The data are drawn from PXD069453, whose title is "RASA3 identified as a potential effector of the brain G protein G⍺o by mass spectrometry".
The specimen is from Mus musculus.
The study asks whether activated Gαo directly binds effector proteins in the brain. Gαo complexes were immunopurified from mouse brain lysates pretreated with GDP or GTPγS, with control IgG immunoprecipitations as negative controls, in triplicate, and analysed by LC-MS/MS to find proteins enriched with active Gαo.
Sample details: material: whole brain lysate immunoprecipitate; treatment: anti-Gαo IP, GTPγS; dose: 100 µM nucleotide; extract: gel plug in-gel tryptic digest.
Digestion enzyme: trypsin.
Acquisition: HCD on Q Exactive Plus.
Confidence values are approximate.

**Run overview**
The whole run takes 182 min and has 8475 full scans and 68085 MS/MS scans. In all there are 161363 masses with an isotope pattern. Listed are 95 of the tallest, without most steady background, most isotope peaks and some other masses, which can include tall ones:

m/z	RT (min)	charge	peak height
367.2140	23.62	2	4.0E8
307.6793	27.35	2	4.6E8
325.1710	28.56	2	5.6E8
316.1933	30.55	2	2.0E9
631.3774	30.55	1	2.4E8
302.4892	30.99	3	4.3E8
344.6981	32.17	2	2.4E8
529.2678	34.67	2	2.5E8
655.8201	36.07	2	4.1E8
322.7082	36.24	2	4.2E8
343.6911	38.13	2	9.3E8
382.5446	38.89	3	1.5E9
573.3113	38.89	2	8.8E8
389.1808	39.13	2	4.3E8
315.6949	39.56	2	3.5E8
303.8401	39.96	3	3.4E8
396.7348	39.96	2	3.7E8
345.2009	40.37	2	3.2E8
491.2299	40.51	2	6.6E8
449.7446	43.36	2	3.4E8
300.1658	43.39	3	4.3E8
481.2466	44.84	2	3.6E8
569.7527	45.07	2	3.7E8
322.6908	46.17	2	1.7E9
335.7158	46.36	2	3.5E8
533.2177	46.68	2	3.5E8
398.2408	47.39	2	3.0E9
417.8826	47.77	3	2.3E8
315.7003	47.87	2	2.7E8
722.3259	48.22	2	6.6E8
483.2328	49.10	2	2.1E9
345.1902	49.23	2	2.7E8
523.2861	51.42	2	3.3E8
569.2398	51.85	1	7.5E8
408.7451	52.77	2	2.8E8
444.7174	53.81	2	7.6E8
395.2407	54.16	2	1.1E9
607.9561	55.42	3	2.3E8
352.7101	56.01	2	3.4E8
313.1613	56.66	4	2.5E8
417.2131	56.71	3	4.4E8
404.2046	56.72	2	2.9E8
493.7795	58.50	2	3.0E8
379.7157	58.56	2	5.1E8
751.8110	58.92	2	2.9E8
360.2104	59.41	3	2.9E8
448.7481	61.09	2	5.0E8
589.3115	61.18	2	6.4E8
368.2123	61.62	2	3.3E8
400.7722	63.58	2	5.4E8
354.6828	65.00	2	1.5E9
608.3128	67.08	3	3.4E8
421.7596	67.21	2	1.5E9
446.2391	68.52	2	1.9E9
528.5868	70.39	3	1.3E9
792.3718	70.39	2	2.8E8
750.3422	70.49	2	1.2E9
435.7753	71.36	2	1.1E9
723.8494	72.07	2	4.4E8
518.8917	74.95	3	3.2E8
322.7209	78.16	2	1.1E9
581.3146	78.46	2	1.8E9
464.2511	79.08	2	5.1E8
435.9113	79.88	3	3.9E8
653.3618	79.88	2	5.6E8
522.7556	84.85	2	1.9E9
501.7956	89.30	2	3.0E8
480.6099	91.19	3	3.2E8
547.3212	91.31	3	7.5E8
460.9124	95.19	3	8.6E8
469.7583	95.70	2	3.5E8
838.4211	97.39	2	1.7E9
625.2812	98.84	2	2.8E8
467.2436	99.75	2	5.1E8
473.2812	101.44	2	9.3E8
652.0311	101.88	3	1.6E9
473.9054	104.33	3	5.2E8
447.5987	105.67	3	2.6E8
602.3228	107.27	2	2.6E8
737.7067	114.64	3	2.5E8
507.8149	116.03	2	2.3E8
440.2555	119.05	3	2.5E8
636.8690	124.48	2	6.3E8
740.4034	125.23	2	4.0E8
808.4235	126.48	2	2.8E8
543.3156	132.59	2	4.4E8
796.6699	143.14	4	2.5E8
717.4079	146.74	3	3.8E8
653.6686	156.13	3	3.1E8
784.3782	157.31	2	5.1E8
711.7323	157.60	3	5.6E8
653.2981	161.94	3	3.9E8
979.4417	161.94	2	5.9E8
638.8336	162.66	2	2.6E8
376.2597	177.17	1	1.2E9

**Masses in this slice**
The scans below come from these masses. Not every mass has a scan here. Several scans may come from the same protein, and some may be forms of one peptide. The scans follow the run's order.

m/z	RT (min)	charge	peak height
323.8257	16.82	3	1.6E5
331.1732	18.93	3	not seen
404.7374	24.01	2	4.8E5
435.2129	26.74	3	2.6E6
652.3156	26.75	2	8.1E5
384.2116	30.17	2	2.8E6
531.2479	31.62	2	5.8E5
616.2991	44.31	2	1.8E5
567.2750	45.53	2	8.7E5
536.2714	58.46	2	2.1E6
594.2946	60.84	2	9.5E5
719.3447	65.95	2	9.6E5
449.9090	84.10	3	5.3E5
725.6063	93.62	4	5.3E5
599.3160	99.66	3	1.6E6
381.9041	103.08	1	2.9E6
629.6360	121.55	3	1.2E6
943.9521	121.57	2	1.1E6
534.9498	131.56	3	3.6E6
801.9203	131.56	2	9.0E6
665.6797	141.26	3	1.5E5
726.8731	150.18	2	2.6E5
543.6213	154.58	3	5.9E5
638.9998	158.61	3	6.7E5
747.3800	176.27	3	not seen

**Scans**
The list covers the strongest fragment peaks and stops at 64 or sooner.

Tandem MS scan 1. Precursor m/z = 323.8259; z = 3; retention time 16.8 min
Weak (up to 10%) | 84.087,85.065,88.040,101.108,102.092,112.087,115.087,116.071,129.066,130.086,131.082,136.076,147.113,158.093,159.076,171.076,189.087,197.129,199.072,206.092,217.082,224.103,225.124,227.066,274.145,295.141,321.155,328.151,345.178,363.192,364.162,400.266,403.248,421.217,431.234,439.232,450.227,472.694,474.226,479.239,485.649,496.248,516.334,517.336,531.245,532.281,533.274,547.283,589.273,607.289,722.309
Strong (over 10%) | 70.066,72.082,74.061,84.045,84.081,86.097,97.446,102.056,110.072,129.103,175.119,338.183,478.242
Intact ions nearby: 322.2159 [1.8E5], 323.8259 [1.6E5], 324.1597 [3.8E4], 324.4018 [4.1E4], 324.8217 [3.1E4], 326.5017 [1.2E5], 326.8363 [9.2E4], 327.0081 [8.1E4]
Peptide: KTDEGTYR, near certain
Peak identities:
74.061: immonium T
84.045: immonium E-18
84.081: immonium K-17
88.040: immonium D
101.108: a1
102.056: immonium E
112.087: immonium R-17
136.076: immonium Y
158.093: y1-17
175.119: y1
321.155: y2-17
328.151: b3-17
338.183: y2
345.178: b3
421.217: y3-18
439.232: y3
474.226: b4
478.242: y4-18
496.248: y4
531.245: b5
607.289: y5-18
722.309: y6-18

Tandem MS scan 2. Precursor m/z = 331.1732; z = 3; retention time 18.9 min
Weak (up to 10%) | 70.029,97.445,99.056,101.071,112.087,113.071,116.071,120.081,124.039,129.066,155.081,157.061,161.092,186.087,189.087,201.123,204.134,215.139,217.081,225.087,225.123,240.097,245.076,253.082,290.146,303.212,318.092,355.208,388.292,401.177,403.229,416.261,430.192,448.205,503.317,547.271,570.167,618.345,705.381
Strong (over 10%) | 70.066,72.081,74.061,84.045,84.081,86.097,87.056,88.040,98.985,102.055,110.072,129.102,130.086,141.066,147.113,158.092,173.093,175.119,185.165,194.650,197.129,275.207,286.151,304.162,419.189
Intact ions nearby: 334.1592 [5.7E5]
Peptide: NATSDDIKK, near certain
Peak identities:
74.061: y1^2
84.081: immonium K-17
86.097: immonium L/I
87.056: a1
88.040: immonium D
129.102: y1-18
130.086: y1-17
147.113: y1
158.092: a2
186.087: b2
194.650: y3^2
275.207: y2
318.092: SDD internal
388.292: y3
503.317: y4
618.345: y5
705.381: y6

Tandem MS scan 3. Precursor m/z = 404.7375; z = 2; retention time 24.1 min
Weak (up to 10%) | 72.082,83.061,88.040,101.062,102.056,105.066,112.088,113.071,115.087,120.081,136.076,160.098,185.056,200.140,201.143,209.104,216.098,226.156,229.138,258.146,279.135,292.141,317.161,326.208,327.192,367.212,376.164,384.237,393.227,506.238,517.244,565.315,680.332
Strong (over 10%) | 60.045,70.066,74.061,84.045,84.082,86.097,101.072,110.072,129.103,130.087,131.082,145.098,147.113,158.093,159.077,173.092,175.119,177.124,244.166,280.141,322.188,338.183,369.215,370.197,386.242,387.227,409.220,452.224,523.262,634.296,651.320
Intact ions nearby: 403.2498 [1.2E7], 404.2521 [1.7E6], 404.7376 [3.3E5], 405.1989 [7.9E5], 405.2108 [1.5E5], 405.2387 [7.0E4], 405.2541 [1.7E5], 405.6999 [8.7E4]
Peptide: TAAHAIPK, near certain
Peak identities:
70.066: immonium P
74.061: a1
84.082: immonium K-17
86.097: immonium L/I
110.072: immonium H
129.103: y1-18
130.087: y1-17
145.098: a2
147.113: y1
173.092: b2
226.156: y2-18
244.166: y2
452.224: b5
565.315: b6

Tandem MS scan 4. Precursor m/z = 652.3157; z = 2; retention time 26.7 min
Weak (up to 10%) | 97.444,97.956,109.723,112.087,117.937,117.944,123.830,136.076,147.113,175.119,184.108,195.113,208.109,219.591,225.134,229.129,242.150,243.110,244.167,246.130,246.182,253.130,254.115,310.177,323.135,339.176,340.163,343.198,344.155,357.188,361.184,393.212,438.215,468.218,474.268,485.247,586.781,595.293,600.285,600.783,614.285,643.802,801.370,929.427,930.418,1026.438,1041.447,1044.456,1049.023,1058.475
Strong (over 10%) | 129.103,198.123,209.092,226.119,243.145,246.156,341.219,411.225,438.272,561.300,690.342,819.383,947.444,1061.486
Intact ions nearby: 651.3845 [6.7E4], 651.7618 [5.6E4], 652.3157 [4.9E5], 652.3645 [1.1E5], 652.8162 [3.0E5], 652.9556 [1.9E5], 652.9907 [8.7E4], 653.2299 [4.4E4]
Peptide: NKNQEESIDAR, near certain
Peak identities:
112.087: immonium R-17
175.119: y1
225.134: b2-18
226.119: b2-17
229.129: y2-17
243.110: NQ internal
243.145: b2
246.156: y2
339.176: b3-18
340.163: b3-17
344.155: y3-17
357.188: b3
361.184: y3
468.218: b4-17
474.268: y4
485.247: b4
561.300: y5
586.781: y10-17^2
595.293: y10^2
614.285: b5
643.802: p-17^2
690.342: y6
801.370: y7-18
819.383: y7
929.427: y8-18
930.418: y8-17
947.444: y8
1041.447: b9-17
1044.456: y9-17
1058.475: b9
1061.486: y9

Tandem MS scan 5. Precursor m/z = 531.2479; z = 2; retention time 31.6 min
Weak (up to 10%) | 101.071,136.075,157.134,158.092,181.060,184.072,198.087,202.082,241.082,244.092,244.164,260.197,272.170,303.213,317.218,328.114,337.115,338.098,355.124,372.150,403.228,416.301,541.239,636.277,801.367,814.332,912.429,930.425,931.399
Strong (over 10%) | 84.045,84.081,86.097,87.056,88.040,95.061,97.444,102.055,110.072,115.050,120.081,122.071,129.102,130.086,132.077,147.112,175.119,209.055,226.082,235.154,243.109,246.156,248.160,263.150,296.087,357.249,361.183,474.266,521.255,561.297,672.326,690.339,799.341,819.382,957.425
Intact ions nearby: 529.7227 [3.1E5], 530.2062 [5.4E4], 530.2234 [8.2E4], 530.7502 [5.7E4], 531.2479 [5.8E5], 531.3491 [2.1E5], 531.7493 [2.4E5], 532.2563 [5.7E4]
Compared with scan 4, the neutral mass is about 242.14 Da lighter. Shared peaks include that scan's y1, y2, y3, y4, y5, y6 and y7. Shifted by that mass: that scan's b4 to 243.109 (b2 here), b5 to 372.150 (b3 here).
Peptide: NQEESIDAR, near certain
Peak identities:
84.045: immonium E-18
86.097: immonium L/I
87.056: a1
88.040: immonium D
101.071: immonium Q
102.055: immonium E
158.092: y1-17
175.119: y1
226.082: b2-17
243.109: b2
246.156: y2
355.124: b3-17
361.183: y3
372.150: b3
474.266: y4
561.297: y5
672.326: y6-18
690.339: y6
801.367: y7-18
819.382: y7

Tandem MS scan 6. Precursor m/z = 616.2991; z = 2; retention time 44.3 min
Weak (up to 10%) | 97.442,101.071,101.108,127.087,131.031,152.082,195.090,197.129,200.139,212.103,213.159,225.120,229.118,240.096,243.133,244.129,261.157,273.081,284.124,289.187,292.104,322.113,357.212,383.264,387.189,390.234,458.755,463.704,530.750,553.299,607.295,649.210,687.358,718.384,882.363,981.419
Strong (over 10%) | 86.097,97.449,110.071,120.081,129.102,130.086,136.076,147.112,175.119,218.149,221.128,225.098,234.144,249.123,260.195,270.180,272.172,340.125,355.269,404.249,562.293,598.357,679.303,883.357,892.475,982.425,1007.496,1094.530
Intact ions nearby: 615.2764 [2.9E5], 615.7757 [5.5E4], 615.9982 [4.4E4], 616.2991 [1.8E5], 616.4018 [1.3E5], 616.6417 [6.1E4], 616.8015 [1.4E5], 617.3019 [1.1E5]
Peptide: HSDPELYTAAK, near certain
Peak identities:
86.097: immonium L/I
101.108: immonium K
110.071: immonium H
129.102: y1-18
130.086: y1-17
136.076: immonium Y
147.112: y1
200.139: y2-18
218.149: y2
225.098: b2
243.133: EL internal
244.129: TAA internal
289.187: y3
322.113: b3-18
340.125: b3
390.234: y4
553.299: y5
607.295: p-18^2
679.303: b6
892.475: y8
1007.496: y9
1094.530: y10

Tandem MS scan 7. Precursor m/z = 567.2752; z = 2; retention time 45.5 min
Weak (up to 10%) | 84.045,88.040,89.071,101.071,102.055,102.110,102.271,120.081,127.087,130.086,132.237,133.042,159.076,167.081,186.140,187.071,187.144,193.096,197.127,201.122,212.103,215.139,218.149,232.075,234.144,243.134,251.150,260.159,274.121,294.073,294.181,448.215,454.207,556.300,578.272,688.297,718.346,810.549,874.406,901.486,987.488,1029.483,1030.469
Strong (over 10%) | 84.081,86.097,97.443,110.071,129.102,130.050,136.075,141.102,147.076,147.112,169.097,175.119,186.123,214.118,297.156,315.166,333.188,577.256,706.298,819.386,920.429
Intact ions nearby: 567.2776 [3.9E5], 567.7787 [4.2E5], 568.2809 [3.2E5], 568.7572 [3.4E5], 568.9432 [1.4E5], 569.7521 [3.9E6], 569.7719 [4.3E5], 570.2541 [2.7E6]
Peptide: NVTLEEDGTR, near certain
Peak identities:
84.045: immonium E-18
86.097: immonium L/I
88.040: immonium D
102.055: immonium E
159.076: GT internal
175.119: y1
186.123: a2
187.144: TL-28 internal
197.127: TL-18 internal
201.122: VT internal
214.118: b2
215.139: TL internal
243.134: LE internal
297.156: b3-18
315.166: b3
333.188: y3
448.215: y4
577.256: y5
688.297: y6-18
706.298: y6
819.386: y7
920.429: y8

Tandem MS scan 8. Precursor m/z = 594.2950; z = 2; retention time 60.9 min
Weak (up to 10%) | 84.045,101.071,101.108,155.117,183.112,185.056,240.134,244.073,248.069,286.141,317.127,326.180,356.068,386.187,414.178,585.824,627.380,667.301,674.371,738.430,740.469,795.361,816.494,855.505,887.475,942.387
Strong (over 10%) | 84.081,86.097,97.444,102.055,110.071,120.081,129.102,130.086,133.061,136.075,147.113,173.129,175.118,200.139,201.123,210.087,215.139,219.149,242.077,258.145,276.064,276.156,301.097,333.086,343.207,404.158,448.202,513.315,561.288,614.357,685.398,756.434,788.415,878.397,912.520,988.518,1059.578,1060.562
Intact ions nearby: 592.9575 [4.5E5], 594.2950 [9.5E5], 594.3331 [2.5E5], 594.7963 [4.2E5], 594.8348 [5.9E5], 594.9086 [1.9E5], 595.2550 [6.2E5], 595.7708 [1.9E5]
Peptide: DC[Carbamidomethyl]GVAATGLPAR, near certain
Peak identities:
86.097: immonium L/I
175.118: y1
248.069: a2
276.064: b2
317.127: C[Carbamidomethyl]GV internal
326.180: y3-17
333.086: b3
343.207: y3
513.315: y5
614.357: y6
685.398: y7
738.430: y8-18
756.434: y8
855.505: y9
912.520: y10

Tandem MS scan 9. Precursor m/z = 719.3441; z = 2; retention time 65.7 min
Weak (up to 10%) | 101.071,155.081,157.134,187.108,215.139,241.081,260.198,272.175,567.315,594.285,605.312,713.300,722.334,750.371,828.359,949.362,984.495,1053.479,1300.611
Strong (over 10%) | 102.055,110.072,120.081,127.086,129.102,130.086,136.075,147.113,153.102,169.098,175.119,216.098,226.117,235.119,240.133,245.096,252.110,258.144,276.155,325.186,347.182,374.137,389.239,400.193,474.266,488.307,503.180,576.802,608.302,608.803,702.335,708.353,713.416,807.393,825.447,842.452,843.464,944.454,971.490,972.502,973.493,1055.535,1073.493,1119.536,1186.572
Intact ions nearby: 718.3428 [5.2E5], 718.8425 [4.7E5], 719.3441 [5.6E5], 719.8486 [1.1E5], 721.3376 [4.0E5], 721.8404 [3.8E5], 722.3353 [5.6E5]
Peptide: HNLEHAFDVAER, near certain
Peak identities:
102.055: immonium E
110.072: immonium H
120.081: immonium F
175.119: y1
252.110: b2
347.182: b3-18
474.266: y4
702.335: b6
807.393: y7
944.454: y8
1073.493: y9
1186.572: y10
1300.611: y11
Likely also present: YGPM[Oxidation]EEPQVIEK [z=2] - y1 147.113, y2 276.155, y3 389.239, y4 488.307, y6 713.416, y7 842.452

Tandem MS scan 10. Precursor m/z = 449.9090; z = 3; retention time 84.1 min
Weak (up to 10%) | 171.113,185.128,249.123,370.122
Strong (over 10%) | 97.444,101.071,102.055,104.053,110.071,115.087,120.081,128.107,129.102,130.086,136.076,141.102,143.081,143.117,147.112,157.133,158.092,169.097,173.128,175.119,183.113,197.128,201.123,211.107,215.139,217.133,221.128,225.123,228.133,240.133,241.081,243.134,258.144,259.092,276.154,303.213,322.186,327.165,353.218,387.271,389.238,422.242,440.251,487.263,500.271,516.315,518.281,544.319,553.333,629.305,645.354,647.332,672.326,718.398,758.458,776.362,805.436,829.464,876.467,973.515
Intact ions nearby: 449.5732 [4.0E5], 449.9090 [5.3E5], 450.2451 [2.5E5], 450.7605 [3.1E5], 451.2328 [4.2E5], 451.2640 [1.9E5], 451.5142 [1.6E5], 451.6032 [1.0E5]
Peptide: LNFPASAC[Carbamidomethyl]ALKR, very likely or EKLSIEEELEK with an M+1 precursor, long shot
Another sequence also explains some of the peaks.
Peak identities (top candidate):
120.081: immonium F
158.092: y1-17
175.119: y1
211.107: b2-17
228.133: b2
303.213: y2
327.165: PASA internal
487.263: y9^2
718.398: y6
805.436: y7
876.467: y8
973.515: y9

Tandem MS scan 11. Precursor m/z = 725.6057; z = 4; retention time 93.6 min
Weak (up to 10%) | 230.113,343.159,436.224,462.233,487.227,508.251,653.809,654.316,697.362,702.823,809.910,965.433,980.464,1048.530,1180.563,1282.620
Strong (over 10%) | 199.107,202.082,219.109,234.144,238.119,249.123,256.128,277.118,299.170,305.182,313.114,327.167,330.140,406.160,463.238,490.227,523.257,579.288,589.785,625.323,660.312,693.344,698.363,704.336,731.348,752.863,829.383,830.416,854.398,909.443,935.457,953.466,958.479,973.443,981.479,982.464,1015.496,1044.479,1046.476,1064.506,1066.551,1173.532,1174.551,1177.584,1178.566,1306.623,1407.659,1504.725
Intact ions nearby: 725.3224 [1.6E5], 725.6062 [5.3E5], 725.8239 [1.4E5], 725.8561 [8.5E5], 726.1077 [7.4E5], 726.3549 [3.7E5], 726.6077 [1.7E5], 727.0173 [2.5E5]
Peptide: SNQPSSAVHSSTVIPTGAYGQVAHSMASK, near certain
Peak identities:
199.107: PT internal
202.082: b2
230.113: TGA internal
234.144: y2
238.119: PTG-18 internal
256.128: PTG internal
299.170: QVA internal
305.182: y3
313.114: b3-17
327.167: PTGA internal
330.140: b3
343.159: PSSA internal
436.224: y4
490.227: PTGAY internal
508.251: y10^2
523.257: y5
579.288: PSSAVH internal
589.785: y11^2
653.809: y13^2
654.316: y13^2 isotope
660.312: y6
704.336: y14^2
731.348: y7
752.863: y15^2
830.416: y8
958.479: y9
1015.496: y10
1178.566: y11
1180.563: b24-17^2
1306.623: y13
1407.659: y14
1504.725: y15

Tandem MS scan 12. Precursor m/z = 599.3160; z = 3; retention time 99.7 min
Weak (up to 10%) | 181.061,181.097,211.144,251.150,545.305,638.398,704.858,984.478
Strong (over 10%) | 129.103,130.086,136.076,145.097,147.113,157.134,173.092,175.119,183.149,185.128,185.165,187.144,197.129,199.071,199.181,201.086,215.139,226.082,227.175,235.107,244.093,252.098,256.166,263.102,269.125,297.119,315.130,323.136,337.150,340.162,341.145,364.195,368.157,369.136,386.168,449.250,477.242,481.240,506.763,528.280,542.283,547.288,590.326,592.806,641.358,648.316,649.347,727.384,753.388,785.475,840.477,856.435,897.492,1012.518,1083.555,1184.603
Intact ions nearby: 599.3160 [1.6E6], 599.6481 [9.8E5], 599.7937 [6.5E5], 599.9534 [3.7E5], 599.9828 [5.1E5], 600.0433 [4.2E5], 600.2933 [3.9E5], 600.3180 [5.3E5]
Peptide: ENAALLTAN[Deamidated]GLHLSQSR, near certain
Peak identities:
145.097: TA-28 internal
157.134: AL-28 internal
173.092: TA internal
175.119: y1
185.128: AL internal
187.144: LT-28 internal
197.129: LT-18 internal
199.181: LL-28 internal
215.139: LT internal
226.082: b2-18
227.175: LL internal
244.093: b2
251.150: LH internal
256.166: AAL internal
297.119: b3-18
315.130: b3
364.195: y6^2
368.157: b4-18
386.168: b4
449.250: y8^2
477.242: y4
481.240: b5-18
506.763: y9^2
542.283: y10^2
590.326: y5
592.806: y11^2
649.347: y12^2
727.384: y6
840.477: y7
897.492: y8
1012.518: y9
1083.555: y10
1184.603: y11

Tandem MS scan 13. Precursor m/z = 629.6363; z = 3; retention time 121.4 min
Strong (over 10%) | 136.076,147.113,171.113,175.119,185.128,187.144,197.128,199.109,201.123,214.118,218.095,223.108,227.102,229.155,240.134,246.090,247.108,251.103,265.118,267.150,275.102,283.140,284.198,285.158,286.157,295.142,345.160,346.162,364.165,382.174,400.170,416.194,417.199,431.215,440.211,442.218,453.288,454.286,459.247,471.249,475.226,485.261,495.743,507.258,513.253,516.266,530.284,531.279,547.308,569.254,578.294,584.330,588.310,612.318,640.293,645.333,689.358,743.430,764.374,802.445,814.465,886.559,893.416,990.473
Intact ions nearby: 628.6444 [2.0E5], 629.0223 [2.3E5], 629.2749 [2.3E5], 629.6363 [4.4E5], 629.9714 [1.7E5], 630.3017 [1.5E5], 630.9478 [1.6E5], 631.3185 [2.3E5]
Peptide: ASPAAAEEAVPEWASC[Carbamidomethyl]LK, very likely
Peak identities:
147.113: y1
495.743: y8^2
507.258: y4
578.294: y5
764.374: y6
893.416: y7
990.473: y8

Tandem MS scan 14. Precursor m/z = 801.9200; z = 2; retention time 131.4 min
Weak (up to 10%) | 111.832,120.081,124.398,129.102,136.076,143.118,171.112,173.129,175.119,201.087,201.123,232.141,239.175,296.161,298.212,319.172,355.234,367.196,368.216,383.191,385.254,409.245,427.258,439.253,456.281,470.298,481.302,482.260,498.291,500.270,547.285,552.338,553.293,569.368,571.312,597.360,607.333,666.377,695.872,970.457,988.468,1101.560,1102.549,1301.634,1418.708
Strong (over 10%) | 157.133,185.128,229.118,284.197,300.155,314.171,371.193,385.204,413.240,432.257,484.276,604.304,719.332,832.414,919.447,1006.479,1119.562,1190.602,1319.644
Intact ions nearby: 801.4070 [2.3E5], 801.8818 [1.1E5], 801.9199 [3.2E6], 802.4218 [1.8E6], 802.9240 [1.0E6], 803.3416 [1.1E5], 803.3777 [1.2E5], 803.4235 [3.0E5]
Peptide: LAVEALSSLDGDLSGR, near certain
Peak identities:
143.118: AV-28 internal
157.133: a2
171.112: AV internal
173.129: LS-28 internal
175.119: y1
185.128: b2
201.087: EA internal
201.123: LS internal
229.118: VE internal
232.141: y2
284.197: b3
296.161: EAL-18 internal
300.155: AVE internal
314.171: EAL internal
319.172: y3
371.193: AVEA internal
413.240: b4
432.257: y4
456.281: a5
484.276: b5
547.285: y5
569.368: a6
597.360: b6
604.304: y6
666.377: b7-18
719.332: y7
832.414: y8
919.447: y9
988.468: y10-18
1006.479: y10
1101.560: y11-18
1119.562: y11
1190.602: y12
1301.634: y13-18
1319.644: y13
1418.708: y14

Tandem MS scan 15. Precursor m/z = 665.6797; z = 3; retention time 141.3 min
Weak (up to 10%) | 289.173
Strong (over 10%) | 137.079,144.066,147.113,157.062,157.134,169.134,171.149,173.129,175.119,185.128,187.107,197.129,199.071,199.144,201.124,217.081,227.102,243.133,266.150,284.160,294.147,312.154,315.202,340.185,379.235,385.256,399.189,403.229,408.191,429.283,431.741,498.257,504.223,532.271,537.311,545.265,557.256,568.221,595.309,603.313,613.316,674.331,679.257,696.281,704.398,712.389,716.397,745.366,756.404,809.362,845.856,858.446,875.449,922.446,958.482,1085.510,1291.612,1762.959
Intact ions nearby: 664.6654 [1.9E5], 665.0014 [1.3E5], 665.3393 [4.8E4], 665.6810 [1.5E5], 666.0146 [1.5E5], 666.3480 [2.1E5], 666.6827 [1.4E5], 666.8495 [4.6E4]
Peptide: VVPVSLSEVYLLQC[Carbamidomethyl]NM[Oxidation]K, near certain
Peak identities:
147.113: y1
171.149: a2
199.144: b2
266.150: PVS-18 internal
284.160: PVS internal
294.147: y2
408.191: y3
504.223: y4-64
568.221: y4
613.316: PVSLSE internal
679.257: y5-17
696.281: y5
745.366: y6-64
809.362: y6
858.446: y7-64
922.446: y7
1085.510: y8

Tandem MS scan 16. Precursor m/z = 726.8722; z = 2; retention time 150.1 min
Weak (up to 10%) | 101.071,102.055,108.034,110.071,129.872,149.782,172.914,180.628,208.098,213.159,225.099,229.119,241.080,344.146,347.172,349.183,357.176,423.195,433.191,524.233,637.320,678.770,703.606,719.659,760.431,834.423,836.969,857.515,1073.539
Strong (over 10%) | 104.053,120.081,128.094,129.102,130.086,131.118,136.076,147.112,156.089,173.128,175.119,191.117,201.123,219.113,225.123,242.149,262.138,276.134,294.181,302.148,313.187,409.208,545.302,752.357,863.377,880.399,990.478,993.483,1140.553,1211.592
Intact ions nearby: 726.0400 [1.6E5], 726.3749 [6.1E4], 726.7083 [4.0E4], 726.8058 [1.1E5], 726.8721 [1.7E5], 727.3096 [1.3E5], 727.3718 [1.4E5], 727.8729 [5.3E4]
Peptide: LQAFLQDLDDFK, near certain
Peak identities:
101.071: immonium Q
120.081: immonium F
129.102: y1-18
130.086: y1-17
147.112: y1
191.117: AF-28 internal
201.123: DL-28 internal
219.113: AF internal
225.123: b2-17
229.119: DL internal
242.149: b2
294.181: y2
313.187: b3
344.146: DLD internal
347.172: QAF internal
357.176: LQD internal
409.208: y3
524.233: y4
637.320: y5
863.377: y7-17
880.399: y7
993.483: y8
1140.553: y9
1211.592: y10

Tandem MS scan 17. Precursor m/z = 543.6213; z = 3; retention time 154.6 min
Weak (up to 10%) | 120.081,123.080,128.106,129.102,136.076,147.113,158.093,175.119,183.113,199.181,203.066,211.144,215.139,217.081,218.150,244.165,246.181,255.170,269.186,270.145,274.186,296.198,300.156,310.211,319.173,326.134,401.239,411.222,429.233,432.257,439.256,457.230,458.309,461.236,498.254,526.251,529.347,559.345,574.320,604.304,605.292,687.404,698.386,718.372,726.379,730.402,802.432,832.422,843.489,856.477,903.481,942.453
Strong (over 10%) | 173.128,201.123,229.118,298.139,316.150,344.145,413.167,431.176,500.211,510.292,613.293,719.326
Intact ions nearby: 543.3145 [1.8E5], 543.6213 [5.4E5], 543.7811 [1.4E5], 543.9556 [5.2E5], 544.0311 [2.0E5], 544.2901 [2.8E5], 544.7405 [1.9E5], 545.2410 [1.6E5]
Peptide: [Delta:H(2)C(2)]-LAVEALSSLDGDLSGR, toss-up
Peak identities:
158.093: y1-17
175.119: y1
211.144: b2
310.211: b3
319.173: y3
432.257: y4
439.256: b4
510.292: b5
604.304: y6
719.326: y7
832.422: y8

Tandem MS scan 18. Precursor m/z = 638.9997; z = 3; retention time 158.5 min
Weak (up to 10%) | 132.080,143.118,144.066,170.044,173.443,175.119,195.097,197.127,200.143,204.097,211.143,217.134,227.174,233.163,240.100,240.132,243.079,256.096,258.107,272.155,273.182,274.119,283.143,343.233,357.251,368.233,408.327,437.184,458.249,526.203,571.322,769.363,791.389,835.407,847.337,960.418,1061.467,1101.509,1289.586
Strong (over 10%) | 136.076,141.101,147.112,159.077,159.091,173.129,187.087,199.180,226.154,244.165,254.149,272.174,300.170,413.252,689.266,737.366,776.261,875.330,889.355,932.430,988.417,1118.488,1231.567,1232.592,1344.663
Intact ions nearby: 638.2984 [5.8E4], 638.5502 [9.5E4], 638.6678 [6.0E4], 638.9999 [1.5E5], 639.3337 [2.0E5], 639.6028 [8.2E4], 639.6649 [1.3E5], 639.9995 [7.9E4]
Peptide: ASILWLIGEYC[Carbamidomethyl]EHVPK, near certain
Peak identities:
136.076: immonium Y
147.112: y1
159.077: b2
159.091: immonium W
226.154: y2-18
244.165: y2
254.149: b3-18
272.155: b3
343.233: y3
413.252: ILW internal
526.203: C[Carbamidomethyl]EHV internal
571.322: b5
769.363: y6
932.430: y7
1061.467: y8
1118.488: y9
1231.567: y10
1344.663: y11

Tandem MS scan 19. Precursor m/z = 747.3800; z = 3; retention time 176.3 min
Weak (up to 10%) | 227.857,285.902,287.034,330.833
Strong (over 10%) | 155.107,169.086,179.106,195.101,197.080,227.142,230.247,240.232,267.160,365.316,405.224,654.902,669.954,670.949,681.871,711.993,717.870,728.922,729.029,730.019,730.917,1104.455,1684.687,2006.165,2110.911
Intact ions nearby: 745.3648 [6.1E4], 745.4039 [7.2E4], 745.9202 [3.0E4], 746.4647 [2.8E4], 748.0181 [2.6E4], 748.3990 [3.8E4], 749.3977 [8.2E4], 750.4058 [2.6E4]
Peptide: not identified

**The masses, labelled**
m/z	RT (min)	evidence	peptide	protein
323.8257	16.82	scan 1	KTDEGTYR	Ncam1
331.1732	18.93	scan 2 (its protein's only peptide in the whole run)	NATSDDIKK	Dnajc5 (rests on one peptide)
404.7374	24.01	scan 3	TAAHAIPK	Ap3b2
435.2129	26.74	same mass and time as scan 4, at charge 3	NKNQEESIDAR	Flii
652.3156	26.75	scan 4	NKNQEESIDAR	Flii
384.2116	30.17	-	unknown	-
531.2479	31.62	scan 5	NQEESIDAR	Flii
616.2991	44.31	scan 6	HSDPELYTAAK	Kbtbd4
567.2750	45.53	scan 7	NVTLEEDGTR	Neurl4
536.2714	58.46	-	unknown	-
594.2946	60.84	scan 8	DC[Carbamidomethyl]GVAATGLPAR	Neurl4
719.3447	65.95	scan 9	HNLEHAFDVAER	Sptb
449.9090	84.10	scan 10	LNFPASAC[Carbamidomethyl]ALKR	Neurl4
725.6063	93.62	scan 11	SNQPSSAVHSSTVIPTGAYGQVAHSMASK	Tanc2
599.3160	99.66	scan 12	ENAALLTAN[Deamidated]GLHLSQSR	Synpo
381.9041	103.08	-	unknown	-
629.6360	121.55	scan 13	ASPAAAEEAVPEWASC[Carbamidomethyl]LK	Synpo
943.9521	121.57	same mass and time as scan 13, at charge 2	ASPAAAEEAVPEWASC[Carbamidomethyl]LK	Synpo
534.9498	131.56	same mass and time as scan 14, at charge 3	LAVEALSSLDGDLSGR	Ckb
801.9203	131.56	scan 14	LAVEALSSLDGDLSGR	Ckb
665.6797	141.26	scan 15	VVPVSLSEVYLLQC[Carbamidomethyl]NM[Oxidation]K	Tanc2
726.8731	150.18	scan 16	LQAFLQDLDDFK	Sptb
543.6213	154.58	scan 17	[Delta:H(2)C(2)]-LAVEALSSLDGDLSGR (only a guess)	Ckb, if the peptide is right
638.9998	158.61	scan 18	ASILWLIGEYC[Carbamidomethyl]EHVPK	Ap3b2
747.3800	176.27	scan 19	unknown	-

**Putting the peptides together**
- Scans 3 and 18: 2 peptides of AP-3 complex subunit beta-2 (Ap3b2, Q9JME5). These scans cover residues 164-171 and 502-517 of its 1082 residues.
- Scans 4 and 5: 2 peptides of Protein flightless-1 homolog (Flii, Q9JJ28). These scans cover residues 457-467 of its 1271 residues.
- Scans 7, 8 and 10: 3 peptides of Neuralized-like protein 4 (Neurl4, Q5NCX5). These scans cover residues 179-190, 925-934 and 1202-1213 of its 1563 residues.
- Scans 9 and 16: 2 peptides of Spectrin beta chain, erythrocytic (Sptb, P15508). These scans cover residues 232-243 and 1055-1066 of its 2128 residues.
- Scans 11 and 15: 2 peptides of Protein TANC2 (Tanc2, A2A690). These scans cover residues 678-694 and 1619-1647 of its 1994 residues.
- Scans 12 and 13: 2 peptides of Synaptopodin (Synpo, Q8CC35). These scans cover residues 271-287 and 671-688 of its 929 residues.